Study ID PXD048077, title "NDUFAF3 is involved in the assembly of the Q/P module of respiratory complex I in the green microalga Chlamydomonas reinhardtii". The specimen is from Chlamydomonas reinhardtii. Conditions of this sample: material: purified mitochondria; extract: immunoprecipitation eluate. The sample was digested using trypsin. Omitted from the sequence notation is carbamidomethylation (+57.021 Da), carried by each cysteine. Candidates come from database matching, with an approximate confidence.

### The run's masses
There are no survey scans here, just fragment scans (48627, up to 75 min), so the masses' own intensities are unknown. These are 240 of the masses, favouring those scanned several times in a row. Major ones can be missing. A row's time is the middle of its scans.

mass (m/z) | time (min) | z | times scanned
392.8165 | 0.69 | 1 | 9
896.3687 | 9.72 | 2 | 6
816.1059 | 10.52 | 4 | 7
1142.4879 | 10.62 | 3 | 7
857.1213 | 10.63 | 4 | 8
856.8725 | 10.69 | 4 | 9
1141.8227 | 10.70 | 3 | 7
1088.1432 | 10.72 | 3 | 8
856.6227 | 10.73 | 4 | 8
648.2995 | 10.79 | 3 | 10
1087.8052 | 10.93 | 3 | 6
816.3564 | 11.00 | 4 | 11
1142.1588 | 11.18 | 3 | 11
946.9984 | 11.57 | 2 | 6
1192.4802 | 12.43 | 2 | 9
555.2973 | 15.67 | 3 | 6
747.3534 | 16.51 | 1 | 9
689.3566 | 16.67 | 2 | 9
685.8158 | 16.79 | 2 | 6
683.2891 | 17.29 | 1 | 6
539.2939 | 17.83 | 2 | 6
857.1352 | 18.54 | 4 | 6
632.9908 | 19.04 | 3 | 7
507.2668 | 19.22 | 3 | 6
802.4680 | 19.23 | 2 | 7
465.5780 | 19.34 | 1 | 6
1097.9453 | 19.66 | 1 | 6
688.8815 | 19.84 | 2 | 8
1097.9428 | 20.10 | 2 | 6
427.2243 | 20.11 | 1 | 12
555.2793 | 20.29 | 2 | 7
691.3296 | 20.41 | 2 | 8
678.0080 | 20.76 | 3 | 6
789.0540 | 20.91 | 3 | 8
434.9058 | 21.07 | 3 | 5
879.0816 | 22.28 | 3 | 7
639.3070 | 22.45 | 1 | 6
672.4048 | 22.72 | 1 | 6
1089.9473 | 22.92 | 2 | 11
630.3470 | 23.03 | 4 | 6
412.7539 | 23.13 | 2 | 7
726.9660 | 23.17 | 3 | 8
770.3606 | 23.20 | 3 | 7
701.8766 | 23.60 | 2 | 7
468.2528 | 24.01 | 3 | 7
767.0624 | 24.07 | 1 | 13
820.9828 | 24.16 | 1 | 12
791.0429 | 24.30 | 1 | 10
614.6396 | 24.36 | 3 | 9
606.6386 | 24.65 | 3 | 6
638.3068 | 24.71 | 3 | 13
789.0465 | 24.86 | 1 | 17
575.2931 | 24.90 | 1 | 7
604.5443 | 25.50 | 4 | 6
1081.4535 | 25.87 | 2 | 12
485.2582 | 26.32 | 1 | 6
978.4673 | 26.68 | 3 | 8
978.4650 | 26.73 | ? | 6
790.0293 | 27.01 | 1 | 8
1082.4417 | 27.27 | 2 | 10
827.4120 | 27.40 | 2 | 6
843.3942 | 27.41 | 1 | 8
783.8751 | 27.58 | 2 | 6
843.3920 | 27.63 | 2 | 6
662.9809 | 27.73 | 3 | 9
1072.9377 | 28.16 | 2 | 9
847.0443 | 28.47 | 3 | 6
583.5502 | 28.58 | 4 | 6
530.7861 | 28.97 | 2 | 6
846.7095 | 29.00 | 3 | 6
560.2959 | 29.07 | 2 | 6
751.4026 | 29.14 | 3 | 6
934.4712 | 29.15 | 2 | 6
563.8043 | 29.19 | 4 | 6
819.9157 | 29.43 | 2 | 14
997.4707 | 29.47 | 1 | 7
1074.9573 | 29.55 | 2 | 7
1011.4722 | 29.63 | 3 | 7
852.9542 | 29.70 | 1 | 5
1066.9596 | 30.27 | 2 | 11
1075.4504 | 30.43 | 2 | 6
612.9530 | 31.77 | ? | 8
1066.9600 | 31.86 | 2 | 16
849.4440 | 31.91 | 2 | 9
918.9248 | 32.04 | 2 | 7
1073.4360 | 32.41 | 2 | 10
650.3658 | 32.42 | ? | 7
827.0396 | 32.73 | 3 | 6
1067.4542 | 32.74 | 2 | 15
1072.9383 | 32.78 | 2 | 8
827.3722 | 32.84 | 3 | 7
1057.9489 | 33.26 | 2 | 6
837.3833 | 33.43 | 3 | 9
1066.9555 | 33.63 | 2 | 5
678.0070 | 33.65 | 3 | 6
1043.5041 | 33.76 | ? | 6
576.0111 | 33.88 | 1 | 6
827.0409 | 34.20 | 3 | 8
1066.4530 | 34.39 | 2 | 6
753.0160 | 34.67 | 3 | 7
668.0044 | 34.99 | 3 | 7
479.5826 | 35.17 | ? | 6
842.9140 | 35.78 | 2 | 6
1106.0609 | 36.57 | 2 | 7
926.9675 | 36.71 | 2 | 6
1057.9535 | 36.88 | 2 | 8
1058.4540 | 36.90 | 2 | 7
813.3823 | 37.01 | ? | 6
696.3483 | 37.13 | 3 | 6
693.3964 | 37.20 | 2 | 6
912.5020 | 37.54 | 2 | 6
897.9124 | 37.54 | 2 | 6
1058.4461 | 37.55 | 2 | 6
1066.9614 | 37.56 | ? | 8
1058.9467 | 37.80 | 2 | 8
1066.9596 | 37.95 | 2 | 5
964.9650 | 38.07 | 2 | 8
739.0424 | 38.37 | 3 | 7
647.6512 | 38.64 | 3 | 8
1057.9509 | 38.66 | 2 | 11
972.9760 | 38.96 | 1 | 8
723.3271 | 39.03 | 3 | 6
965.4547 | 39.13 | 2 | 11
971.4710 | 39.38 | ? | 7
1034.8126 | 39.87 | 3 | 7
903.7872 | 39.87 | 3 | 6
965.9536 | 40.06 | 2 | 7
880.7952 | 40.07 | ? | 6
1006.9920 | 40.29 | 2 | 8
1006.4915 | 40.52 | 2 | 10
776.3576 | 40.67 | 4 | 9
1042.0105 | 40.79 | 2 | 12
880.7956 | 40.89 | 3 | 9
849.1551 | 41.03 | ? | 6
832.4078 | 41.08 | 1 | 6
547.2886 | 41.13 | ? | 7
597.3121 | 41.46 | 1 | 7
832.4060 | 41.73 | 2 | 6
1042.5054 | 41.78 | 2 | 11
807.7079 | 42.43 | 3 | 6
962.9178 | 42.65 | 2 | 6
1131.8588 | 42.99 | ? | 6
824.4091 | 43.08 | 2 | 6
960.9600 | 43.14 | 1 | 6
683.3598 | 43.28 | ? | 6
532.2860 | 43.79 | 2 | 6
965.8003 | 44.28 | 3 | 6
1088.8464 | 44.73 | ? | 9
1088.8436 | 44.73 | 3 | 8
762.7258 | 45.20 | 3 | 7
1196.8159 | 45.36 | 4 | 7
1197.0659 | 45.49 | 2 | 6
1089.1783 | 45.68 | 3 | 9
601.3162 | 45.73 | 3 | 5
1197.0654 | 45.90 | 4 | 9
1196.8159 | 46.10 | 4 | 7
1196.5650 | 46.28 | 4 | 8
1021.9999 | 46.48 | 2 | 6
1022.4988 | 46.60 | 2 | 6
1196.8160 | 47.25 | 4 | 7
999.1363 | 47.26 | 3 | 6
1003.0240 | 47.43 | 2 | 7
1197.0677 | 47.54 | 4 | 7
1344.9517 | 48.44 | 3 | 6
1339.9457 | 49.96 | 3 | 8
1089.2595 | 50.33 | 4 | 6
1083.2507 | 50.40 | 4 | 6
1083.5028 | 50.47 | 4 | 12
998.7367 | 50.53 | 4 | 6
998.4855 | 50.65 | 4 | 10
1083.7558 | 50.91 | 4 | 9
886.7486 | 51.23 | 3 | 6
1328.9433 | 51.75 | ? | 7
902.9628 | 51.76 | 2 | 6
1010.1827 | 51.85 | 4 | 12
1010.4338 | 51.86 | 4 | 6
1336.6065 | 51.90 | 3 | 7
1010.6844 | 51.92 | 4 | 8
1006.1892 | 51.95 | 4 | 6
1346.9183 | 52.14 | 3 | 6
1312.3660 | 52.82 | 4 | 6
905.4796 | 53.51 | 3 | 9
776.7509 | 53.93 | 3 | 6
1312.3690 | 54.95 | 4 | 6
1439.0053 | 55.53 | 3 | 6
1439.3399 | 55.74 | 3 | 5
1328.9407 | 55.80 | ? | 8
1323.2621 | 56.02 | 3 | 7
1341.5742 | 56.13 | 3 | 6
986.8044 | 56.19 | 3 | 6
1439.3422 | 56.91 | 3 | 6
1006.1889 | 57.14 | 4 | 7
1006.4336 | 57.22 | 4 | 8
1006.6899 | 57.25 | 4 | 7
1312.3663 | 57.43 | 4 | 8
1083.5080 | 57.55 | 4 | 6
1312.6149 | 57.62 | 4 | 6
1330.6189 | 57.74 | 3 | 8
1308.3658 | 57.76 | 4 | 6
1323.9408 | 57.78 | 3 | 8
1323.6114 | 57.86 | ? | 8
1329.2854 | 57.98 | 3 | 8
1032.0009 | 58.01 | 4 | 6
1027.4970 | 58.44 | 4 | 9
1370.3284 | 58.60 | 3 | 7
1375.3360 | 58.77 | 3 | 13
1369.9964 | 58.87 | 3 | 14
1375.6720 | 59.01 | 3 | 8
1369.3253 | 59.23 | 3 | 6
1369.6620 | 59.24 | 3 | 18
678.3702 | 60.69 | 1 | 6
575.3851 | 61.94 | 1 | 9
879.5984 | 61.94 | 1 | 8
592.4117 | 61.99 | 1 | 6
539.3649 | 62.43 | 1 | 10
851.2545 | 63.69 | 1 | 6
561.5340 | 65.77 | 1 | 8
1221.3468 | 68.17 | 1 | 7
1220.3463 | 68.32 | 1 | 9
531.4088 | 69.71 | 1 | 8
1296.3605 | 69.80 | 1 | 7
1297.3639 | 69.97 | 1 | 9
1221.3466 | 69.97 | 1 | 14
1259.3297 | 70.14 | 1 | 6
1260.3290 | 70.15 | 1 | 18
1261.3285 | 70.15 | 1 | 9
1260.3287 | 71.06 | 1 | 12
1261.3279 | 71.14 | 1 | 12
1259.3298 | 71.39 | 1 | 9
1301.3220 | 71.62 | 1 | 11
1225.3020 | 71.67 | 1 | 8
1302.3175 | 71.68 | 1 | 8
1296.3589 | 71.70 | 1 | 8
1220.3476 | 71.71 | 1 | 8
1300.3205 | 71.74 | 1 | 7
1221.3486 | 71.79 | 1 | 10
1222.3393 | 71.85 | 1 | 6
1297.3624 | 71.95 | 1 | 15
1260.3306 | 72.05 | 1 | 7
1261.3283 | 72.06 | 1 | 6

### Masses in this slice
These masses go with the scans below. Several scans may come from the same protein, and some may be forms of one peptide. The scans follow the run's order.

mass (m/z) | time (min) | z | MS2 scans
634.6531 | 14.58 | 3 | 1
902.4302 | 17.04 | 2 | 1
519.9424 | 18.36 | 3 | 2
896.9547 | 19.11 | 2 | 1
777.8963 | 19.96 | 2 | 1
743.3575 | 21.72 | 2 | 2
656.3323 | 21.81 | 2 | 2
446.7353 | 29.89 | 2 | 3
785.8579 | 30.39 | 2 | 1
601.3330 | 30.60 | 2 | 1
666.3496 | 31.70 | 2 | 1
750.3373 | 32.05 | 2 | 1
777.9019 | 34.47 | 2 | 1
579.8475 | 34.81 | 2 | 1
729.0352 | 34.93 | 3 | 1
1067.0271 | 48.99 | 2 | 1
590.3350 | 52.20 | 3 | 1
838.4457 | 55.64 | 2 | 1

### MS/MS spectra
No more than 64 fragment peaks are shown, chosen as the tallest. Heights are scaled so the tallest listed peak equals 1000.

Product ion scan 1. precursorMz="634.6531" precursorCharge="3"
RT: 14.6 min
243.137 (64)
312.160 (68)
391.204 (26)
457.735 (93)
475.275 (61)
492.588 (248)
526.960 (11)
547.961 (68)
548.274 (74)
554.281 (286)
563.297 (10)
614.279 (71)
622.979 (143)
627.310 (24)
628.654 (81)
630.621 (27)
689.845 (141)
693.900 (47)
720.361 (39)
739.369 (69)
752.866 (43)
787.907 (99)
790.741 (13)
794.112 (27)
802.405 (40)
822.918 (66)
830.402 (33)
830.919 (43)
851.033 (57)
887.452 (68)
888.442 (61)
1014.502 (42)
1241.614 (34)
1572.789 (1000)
Ion assignments: 720.361 [y8], 888.442 [y10], 689.845 [y15(2+)], 1572.789 [y17], 830.402 [y18(2+)], 243.137 [b2], 1014.502 [b10], 312.160 [b3-18], 802.405 [b8-18], 628.654 [precursor-18(3+)]
Top candidate: ELSPPPQAGHPASASAAASR - probable, 90%
Source protein: Tr-type G domain-containing protein (CHLRE_08g376800v5, A0A2K3DHR8)

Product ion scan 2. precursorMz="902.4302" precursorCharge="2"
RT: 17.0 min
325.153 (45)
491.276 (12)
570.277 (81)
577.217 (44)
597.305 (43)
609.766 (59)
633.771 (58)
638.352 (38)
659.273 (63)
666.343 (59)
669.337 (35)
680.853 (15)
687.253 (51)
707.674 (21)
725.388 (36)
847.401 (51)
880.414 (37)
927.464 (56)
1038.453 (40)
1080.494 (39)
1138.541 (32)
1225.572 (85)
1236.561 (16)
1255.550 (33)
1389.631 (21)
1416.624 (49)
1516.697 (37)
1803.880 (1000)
Ion assignments: 638.352 [y6], 725.388 [y7], 1138.541 [y12], 1389.631 [y14], 666.343 [b6], 1416.624 [b14], 1803.880 [precursor]
Top candidate: IMVANHPDSGGSSYVAAK - probable, 90%
Source protein: Uncharacterized protein (CHLRE_09g396363v5, A8J0E8)

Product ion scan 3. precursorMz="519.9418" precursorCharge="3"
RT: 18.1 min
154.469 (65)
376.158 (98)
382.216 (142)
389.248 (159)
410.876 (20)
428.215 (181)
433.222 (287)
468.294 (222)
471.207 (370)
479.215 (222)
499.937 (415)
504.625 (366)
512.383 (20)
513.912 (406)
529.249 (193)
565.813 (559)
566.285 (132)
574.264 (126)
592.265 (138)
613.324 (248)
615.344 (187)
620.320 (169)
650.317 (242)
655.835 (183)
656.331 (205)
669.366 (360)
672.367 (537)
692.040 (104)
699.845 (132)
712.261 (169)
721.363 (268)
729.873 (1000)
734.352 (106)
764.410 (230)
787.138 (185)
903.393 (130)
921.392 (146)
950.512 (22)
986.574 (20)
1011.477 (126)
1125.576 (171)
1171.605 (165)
Ion assignments: 389.248 [y3], 565.813 [y9(2+)], 615.344 [y10(2+)], 672.367 [y11(2+)], 729.873 [y12(2+)], 428.215 [b4], 950.512 [y8-17], 721.363 [y12-17(2+)]
Top candidate: VDNVYGDRHLITR - probable, 90%
Source protein: Glycine cleavage system P protein (CHLRE_12g534800v5, A8IVM9)

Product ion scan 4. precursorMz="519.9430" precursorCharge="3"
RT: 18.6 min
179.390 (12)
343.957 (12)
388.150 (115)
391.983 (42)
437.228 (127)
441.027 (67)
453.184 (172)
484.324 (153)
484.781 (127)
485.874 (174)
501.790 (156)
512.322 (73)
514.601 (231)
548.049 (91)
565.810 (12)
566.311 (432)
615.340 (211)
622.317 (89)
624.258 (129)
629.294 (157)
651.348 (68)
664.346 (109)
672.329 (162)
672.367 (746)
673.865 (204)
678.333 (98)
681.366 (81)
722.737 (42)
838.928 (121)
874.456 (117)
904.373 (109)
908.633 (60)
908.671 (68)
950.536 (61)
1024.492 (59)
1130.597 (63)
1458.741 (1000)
Same precursor as scan 3 and at about the same time. Recurring here: that scan's y9(2+), y10(2+) and y11(2+).
Ion assignments: 1130.597 [y9], 565.810 [y9(2+)], 615.340 [y10(2+)], 672.367 [y11(2+)], 1458.741 [y12], 484.324 [y4-18]
Top candidate: VDNVYGDRHLITR - probable, 90%
Source protein: Glycine cleavage system P protein (CHLRE_12g534800v5, A8IVM9)

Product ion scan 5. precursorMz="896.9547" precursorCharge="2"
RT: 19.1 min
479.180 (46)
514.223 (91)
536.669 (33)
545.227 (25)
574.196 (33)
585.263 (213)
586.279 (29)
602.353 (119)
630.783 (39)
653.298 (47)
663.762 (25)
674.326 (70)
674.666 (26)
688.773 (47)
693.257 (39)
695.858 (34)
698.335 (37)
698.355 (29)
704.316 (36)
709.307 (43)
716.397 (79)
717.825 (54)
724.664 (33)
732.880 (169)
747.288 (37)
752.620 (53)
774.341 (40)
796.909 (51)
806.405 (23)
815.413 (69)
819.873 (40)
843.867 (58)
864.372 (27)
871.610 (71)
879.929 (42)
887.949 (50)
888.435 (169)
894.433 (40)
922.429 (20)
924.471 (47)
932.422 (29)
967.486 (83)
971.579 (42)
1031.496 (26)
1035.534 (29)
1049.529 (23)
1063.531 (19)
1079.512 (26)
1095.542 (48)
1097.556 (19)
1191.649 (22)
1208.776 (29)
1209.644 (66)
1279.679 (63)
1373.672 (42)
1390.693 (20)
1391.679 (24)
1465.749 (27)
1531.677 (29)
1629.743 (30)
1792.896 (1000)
Ion assignments: 602.353 [y5], 716.397 [y6], 967.486 [y8], 1095.542 [y9], 1279.679 [y11], 732.880 [y13(2+)], 796.909 [y14(2+)], 514.223 [b5], 585.263 [b6], 698.355 [b7], 653.298 [b12(2+)], 717.825 [b13(2+)], 1390.693 [y12-17], 695.858 [y12-17(2+)], 922.429 [b9-18], 709.307 [b13-17(2+)], 1629.743 [b15-17], 887.949 [precursor-18(2+)], 888.435 [precursor-17(2+)], 1792.896 [precursor]
Top candidate: [Acetyl]-SAQGQALQNHNNELVK - confident, 99%
Source protein: Microtubule nucleation factor SSNA1 (SSNA1, Q9XF62)

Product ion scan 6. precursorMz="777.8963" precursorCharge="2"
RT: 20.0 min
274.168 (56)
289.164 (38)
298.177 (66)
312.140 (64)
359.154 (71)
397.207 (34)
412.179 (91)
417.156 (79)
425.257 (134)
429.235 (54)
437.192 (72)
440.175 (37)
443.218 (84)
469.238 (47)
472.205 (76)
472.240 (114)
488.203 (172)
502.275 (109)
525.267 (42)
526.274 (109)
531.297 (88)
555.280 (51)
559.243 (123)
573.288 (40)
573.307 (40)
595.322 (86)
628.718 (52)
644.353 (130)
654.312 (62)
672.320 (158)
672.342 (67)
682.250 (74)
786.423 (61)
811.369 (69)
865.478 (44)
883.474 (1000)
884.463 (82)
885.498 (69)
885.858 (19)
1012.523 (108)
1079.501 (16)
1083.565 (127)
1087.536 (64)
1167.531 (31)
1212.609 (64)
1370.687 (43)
Ion assignments: 289.164 [y3], 502.275 [y6], 573.307 [y7], 644.353 [y8], 786.423 [y10], 883.474 [y11], 1012.523 [y12], 1083.565 [y13], 1212.609 [y14], 1370.687 [y16], 472.240 [b5], 672.320 [b7], 525.267 [b6-18], 654.312 [b7-18]
Top candidate: LASAEAEPAAAAAAAGGR - confident, 99%
Source protein: Tr-type G domain-containing protein (CHLRE_08g376800v5, A0A2K3DHR8)

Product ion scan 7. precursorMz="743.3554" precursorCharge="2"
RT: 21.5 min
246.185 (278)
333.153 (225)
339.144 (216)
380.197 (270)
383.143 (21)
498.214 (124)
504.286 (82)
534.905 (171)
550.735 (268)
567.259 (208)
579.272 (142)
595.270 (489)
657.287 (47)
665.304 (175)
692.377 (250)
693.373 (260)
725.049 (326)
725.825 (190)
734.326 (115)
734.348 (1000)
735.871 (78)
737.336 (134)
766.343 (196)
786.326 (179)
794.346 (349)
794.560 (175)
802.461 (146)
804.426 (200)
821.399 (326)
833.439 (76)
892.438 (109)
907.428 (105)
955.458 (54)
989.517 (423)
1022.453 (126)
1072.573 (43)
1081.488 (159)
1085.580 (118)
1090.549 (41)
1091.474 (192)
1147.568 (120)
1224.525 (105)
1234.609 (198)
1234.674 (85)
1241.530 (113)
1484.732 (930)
Ion assignments: 246.185 [y2], 579.272 [y5], 692.377 [y6], 821.399 [y7], 892.438 [y8], 1090.549 [y10], 1147.568 [y11], 1234.609 [y12], 339.144 [b3], 665.304 [b7], 333.153 [b7(2+)], 794.346 [b8], 907.428 [b9], 1022.453 [b10], 1091.474 [b11-18], 734.348 [precursor-18(2+)]
Top candidate: HNSGTPAEIDSMVK - confident, 99%
Source protein: Glycine cleavage system P protein (CHLRE_12g534800v5, A8IVM9)

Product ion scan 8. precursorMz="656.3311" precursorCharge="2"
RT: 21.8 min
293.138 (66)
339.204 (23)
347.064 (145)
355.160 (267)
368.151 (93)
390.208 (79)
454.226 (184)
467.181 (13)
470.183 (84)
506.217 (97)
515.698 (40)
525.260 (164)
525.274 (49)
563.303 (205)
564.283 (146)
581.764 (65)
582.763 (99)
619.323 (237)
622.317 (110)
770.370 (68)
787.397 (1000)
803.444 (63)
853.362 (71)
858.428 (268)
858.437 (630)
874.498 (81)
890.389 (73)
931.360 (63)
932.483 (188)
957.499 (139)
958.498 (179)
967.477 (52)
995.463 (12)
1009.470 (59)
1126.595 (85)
Ion assignments: 506.217 [y4], 787.397 [y7], 858.428 [y8], 957.499 [y9], 563.303 [y11(2+)], 355.160 [b4], 454.226 [b5], 525.260 [b6], 622.317 [b7], 770.370 [y7-17], 339.204 [int. PAVA]
Top candidate: ADPAVAPALDSER - confident, 99%
Source protein: Tr-type G domain-containing protein (CHLRE_08g376800v5, A0A2K3DHR8)

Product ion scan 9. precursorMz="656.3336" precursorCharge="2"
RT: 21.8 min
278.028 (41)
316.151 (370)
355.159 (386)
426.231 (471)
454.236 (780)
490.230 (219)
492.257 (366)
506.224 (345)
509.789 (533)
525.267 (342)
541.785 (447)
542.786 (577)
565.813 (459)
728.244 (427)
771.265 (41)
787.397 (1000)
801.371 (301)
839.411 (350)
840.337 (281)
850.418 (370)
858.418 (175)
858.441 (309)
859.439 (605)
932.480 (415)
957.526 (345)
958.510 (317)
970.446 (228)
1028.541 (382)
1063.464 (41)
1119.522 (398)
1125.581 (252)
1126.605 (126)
Same precursor as scan 8 and at about the same time. Recurring here: scan 8's b4, b5, b6, y4, y7 and y8.
Ion assignments: 506.224 [y4], 787.397 [y7], 858.441 [y8], 1028.541 [y10], 1125.581 [y11], 355.159 [b4], 454.236 [b5], 525.267 [b6], 1119.522 [b12-18], 316.151 [int. LDS]
Top candidate: ADPAVAPALDSER - confident, 99%
Source protein: Tr-type G domain-containing protein (CHLRE_08g376800v5, A0A2K3DHR8)

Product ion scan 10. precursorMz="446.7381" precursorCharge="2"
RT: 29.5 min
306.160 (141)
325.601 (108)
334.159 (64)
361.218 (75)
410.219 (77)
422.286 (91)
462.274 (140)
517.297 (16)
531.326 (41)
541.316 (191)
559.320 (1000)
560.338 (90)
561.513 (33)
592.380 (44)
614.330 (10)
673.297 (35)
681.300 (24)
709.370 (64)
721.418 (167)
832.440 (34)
Ion assignments: 361.218 [y3], 462.274 [y4], 559.320 [y5], 334.159 [b2], 541.316 [y5-18], 306.160 [a2]
Top candidate: FWPTVSR - probable, 90%
Source protein: Glycine cleavage system P protein (CHLRE_12g534800v5, A8IVM9)

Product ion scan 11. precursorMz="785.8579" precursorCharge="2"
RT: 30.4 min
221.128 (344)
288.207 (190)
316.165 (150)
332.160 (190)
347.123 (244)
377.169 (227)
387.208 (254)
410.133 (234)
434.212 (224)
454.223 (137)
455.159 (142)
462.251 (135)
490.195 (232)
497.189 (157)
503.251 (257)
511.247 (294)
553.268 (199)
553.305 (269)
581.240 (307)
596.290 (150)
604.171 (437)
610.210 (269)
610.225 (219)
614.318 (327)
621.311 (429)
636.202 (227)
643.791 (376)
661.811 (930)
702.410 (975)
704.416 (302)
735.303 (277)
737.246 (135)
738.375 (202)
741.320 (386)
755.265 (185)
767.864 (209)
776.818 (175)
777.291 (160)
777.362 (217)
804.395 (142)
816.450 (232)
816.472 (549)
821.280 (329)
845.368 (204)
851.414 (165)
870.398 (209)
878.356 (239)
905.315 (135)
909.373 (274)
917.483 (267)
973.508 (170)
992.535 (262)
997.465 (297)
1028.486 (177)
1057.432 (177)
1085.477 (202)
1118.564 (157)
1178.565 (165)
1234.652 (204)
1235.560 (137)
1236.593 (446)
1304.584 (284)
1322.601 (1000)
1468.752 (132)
Ion assignments: 288.207 [y2], 702.410 [y6], 816.450 [y7], 1178.565 [y10], 1235.560 [y11], 1322.601 [y12], 661.811 [y12(2+)], 755.265 [b7], 1304.584 [y12-18], 490.195 [b5-18], 737.246 [b7-18], 221.128 [a2], 777.362 [precursor-17(2+)]
Top candidate: TFSGDSCNALTELR - probable, 90%
Source protein: Radial spoke protein 17 (RSP17, Q27YT8)

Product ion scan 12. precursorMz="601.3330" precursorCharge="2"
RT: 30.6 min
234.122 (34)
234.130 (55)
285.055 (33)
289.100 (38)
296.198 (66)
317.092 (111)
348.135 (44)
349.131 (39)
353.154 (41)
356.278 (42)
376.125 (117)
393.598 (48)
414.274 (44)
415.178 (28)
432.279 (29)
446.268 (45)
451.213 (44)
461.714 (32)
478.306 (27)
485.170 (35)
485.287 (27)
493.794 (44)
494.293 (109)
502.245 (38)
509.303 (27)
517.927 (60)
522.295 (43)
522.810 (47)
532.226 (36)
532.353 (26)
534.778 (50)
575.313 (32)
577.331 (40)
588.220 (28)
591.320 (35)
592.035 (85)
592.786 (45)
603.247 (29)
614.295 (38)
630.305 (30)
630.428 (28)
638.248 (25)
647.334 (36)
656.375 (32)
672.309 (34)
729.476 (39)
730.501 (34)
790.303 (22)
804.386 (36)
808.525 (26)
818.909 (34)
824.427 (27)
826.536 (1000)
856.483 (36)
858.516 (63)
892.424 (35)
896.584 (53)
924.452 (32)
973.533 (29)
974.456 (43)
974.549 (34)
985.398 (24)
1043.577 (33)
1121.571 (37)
Ion assignments: 432.279 [y4], 630.428 [y6], 729.476 [y7], 826.536 [y8], 493.794 [y9(2+)], 1043.577 [y10], 522.295 [y10(2+)], 376.125 [b4], 414.274 [y4-18], 808.525 [y8-18]
Top candidate: SAGCPVVVALTK - confident, 99%
Source protein: Tr-type G domain-containing protein (CHLRE_08g376800v5, A0A2K3DHR8)

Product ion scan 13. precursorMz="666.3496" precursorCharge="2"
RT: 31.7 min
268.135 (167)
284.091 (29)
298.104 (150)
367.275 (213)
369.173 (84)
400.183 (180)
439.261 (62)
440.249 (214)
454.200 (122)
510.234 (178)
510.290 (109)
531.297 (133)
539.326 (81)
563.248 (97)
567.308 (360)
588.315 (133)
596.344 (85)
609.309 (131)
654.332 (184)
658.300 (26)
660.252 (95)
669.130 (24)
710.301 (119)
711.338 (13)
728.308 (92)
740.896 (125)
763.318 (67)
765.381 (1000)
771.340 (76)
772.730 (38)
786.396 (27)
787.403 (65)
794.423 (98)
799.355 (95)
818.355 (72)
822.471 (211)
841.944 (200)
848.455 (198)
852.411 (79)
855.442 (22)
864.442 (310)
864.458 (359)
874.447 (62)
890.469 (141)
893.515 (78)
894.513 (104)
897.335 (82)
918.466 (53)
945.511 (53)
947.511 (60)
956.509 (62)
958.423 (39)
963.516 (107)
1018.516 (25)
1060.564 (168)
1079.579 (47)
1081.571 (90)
Ion assignments: 765.381 [y7], 864.458 [y8], 963.516 [y9], 1060.564 [y10], 369.173 [b4], 567.308 [b6], 945.511 [y9-18]
Top candidate: VGDPVVVGTEFGR - confident, 99%
Source protein: Tr-type G domain-containing protein (CHLRE_08g376800v5, A0A2K3DHR8)

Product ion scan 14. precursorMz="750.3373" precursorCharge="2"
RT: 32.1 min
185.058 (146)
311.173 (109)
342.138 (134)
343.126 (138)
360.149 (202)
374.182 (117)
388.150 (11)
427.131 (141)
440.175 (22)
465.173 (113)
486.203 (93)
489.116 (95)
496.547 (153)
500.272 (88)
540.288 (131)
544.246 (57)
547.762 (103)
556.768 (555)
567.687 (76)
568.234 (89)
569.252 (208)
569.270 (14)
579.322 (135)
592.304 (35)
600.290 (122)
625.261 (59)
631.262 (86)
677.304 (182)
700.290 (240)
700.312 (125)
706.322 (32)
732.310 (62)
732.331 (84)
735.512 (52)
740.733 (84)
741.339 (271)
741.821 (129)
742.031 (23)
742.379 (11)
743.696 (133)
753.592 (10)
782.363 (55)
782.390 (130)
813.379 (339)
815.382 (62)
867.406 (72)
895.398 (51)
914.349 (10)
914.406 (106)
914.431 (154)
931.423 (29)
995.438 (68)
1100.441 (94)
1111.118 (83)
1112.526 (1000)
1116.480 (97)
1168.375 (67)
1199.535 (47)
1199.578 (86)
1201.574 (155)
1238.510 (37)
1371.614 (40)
Ion assignments: 569.252 [y4], 700.290 [y5], 813.379 [y6], 914.431 [y7], 1112.526 [y9], 556.768 [y9(2+)], 1199.535 [y10], 600.290 [y10(2+)], 1371.614 [y12], 388.150 [b5], 931.423 [b10], 1238.510 [b12], 547.762 [y9-18(2+)], 677.304 [y12-18(2+)], 568.234 [b7-18], 782.363 [b9-18], 741.339 [precursor-18(2+)], 741.821 [precursor-17(2+)]
Top candidate: GADGSPTTIMCFSR - confident, 99%
Source protein: Cytochrome b561 domain-containing protein (CHLRE_12g546500v5, A0A2K3D6I2)

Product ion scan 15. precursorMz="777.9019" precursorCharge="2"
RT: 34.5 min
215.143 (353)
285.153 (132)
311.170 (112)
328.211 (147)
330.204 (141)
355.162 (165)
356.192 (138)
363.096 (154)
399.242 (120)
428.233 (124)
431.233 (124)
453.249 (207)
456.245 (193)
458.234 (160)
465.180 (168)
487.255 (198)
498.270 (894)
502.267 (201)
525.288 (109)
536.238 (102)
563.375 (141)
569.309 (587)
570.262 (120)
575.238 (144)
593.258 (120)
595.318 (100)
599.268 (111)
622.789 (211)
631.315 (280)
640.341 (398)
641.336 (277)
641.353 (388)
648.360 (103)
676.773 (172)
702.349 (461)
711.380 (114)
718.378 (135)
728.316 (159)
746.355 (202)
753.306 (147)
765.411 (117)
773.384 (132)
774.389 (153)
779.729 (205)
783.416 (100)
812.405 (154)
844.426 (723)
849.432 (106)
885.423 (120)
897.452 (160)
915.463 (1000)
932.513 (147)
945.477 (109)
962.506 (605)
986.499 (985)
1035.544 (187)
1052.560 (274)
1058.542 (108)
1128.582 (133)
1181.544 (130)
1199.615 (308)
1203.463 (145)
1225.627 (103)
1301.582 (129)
Ion assignments: 431.233 [y5], 502.267 [y6], 631.315 [y7], 702.349 [y8], 773.384 [y9], 844.426 [y10], 915.463 [y11], 458.234 [y11(2+)], 986.499 [y12], 1128.582 [y14], 1199.615 [y15], 285.153 [b4], 356.192 [b5], 498.270 [b7], 569.309 [b8], 640.341 [b9], 711.380 [b10], 897.452 [y11-18]
Top candidate: AAAAAAAAAAAAAEAAAGGR - confident, 99%
Source protein: Tr-type G domain-containing protein (CHLRE_08g376800v5, A0A2K3DHR8)

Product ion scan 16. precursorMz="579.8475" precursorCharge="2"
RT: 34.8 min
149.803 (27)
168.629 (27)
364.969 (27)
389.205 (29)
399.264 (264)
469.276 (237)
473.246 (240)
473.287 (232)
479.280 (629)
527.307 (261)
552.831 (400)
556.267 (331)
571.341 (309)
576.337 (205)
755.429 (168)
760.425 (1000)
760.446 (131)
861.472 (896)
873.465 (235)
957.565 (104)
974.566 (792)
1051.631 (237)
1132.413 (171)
Ion assignments: 473.287 [y4], 760.425 [y7], 861.472 [y8], 974.566 [y9], 399.264 [b4], 479.280 [y9-17(2+)], 571.341 [precursor-17(2+)], 389.205 [int. LTSS]
Top candidate: ALLTSSIGQLR - probable, 90%
Source protein: Cytochrome b561 domain-containing protein (CHLRE_12g546500v5, A0A2K3D6I2)

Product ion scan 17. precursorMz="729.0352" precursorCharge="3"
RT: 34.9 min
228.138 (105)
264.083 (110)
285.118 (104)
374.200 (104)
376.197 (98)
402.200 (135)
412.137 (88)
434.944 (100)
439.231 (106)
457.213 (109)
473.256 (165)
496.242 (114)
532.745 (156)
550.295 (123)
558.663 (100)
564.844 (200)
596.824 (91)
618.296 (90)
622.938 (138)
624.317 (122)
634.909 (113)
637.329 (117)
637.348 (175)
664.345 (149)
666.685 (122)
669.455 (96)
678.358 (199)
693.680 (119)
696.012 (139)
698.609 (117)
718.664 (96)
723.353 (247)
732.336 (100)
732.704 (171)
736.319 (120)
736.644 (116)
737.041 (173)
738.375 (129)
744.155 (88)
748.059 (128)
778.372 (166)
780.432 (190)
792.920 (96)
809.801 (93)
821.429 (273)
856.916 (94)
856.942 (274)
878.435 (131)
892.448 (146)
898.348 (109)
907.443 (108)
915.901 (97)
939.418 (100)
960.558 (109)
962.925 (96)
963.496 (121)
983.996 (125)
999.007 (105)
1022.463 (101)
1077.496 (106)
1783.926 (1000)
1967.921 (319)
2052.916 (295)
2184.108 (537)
Ion assignments: 550.295 [y4], 678.358 [y6], 792.920 [y15(2+)], 821.429 [y16(2+)], 856.942 [y17(2+)], 1783.926 [y18], 892.448 [y18(2+)], 999.007 [y20(2+)], 402.200 [b4], 285.118 [b3-18], 723.353 [precursor-17(3+)]
Top candidate: STNVAAGEAGGITQHIGAFEVR - probable, 90%
Source protein: Tr-type G domain-containing protein (CHLRE_08g376800v5, A0A2K3DHR8)

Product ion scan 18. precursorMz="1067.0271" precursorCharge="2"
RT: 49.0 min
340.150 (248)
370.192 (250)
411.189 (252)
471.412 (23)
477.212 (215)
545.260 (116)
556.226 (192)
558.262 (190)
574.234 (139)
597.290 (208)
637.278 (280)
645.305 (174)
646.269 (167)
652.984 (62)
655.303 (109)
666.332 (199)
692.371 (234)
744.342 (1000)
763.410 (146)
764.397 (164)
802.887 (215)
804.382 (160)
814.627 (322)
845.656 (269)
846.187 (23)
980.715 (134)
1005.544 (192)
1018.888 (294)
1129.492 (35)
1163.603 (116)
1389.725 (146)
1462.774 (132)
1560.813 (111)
Ion assignments: 692.371 [y6], 763.410 [y7], 1005.544 [y9], 1163.603 [y11], 1389.725 [y13], 574.234 [b5], 744.342 [b7], 556.226 [b5-18], 655.303 [b6-18]
Top candidate: SDLEEVAPESAELAALEFGR - probable, 90%
Source protein: Tr-type G domain-containing protein (CHLRE_08g376800v5, A0A2K3DHR8)

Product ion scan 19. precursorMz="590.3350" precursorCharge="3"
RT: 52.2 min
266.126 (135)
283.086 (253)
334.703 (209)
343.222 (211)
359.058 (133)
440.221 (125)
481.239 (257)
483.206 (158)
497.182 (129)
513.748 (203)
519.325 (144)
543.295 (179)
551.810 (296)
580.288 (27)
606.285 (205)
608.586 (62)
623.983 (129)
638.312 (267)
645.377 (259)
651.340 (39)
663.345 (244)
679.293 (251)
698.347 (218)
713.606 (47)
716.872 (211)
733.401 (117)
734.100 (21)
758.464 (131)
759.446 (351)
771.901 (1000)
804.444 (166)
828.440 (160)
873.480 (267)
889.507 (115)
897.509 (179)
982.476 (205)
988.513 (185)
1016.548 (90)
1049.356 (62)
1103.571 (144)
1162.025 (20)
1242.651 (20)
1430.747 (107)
Ion assignments: no assignments
Top candidate: no reliable match

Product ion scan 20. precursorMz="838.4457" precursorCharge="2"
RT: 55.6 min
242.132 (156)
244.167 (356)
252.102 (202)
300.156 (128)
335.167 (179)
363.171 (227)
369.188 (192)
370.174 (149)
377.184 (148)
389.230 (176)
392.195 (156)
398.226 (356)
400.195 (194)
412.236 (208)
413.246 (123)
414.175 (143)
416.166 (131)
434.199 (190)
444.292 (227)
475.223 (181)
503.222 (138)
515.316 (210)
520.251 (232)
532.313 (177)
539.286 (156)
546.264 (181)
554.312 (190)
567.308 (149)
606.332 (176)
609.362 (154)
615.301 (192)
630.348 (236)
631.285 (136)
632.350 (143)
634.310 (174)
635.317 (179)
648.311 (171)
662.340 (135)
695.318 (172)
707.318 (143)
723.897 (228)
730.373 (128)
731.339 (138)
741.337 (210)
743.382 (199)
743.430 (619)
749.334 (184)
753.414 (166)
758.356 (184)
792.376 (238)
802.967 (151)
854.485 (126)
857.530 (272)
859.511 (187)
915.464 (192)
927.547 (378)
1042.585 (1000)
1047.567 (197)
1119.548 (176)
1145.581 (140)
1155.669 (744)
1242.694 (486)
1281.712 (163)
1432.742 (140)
Ion assignments: 244.167 [y2], 515.316 [y5], 630.348 [y6], 743.430 [y7], 927.547 [y9], 1042.585 [y10], 1155.669 [y11], 1242.694 [y12], 723.897 [y14(2+)], 377.184 [b4], 434.199 [b5], 634.310 [b7], 749.334 [b8], 1432.742 [b15], 1281.712 [y13-18], 503.222 [b6-18], 731.339 [b8-18], 915.464 [b10-18], 300.156 [int. LDA]
Top candidate: ATGFGSLDALIDATVPK - confident, 99%
Source protein: Glycine cleavage system P protein (CHLRE_12g534800v5, A8IVM9)

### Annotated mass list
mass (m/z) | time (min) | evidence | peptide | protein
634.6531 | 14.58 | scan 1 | ELSPPPQAGHPASASAAASR | Tr-type G domain-containing protein (A0A2K3DHR8)
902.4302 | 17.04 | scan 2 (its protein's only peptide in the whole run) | IMVANHPDSGGSSYVAAK | Uncharacterized protein (A8J0E8) (rests on one peptide)
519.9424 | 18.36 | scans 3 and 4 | VDNVYGDRHLITR | Glycine cleavage system P protein (A8IVM9)
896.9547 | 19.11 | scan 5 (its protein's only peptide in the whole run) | [Acetyl]-SAQGQALQNHNNELVK | SSNA1 (rests on one peptide)
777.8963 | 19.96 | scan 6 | LASAEAEPAAAAAAAGGR | Tr-type G domain-containing protein (A0A2K3DHR8)
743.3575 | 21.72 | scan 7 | HNSGTPAEIDSMVK | Glycine cleavage system P protein (A8IVM9)
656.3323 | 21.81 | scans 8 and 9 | ADPAVAPALDSER | Tr-type G domain-containing protein (A0A2K3DHR8)
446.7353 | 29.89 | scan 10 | FWPTVSR | Glycine cleavage system P protein (A8IVM9)
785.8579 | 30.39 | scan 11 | TFSGDSCNALTELR | RSP17
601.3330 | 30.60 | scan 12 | SAGCPVVVALTK | Tr-type G domain-containing protein (A0A2K3DHR8)
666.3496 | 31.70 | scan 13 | VGDPVVVGTEFGR | Tr-type G domain-containing protein (A0A2K3DHR8)
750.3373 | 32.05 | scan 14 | GADGSPTTIMCFSR | Cytochrome b561 domain-containing protein (A0A2K3D6I2)
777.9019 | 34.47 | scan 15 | AAAAAAAAAAAAAEAAAGGR | Tr-type G domain-containing protein (A0A2K3DHR8)
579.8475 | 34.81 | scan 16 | ALLTSSIGQLR | Cytochrome b561 domain-containing protein (A0A2K3D6I2)
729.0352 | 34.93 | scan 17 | STNVAAGEAGGITQHIGAFEVR | Tr-type G domain-containing protein (A0A2K3DHR8)
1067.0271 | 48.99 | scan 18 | SDLEEVAPESAELAALEFGR | Tr-type G domain-containing protein (A0A2K3DHR8)
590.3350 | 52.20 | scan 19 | unassigned | -
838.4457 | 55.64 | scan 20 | ATGFGSLDALIDATVPK | Glycine cleavage system P protein (A8IVM9)

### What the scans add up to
- Scans 1, 6, 8, 9, 12, 13, 15, 17 and 18: 8 peptides of Tr-type G domain-containing protein (CHLRE_08g376800v5, A0A2K3DHR8). These scans cover residues 334-353, 635-647, 786-803, 1305-1324, 1519-1538, 1589-1610, 1708-1719 and 1795-1807 of its 2246 residues.
- Scans 3, 4, 7, 10 and 20: 4 peptides of Glycine cleavage system P protein (CHLRE_12g534800v5, A8IVM9). These scans cover residues 84-114 and 1006-1025 of its 1039 residues.
- Scans 14 and 16: 2 peptides of Cytochrome b561 domain-containing protein (CHLRE_12g546500v5, A0A2K3D6I2). These scans cover residues 94-104 and 438-451 of its 784 residues.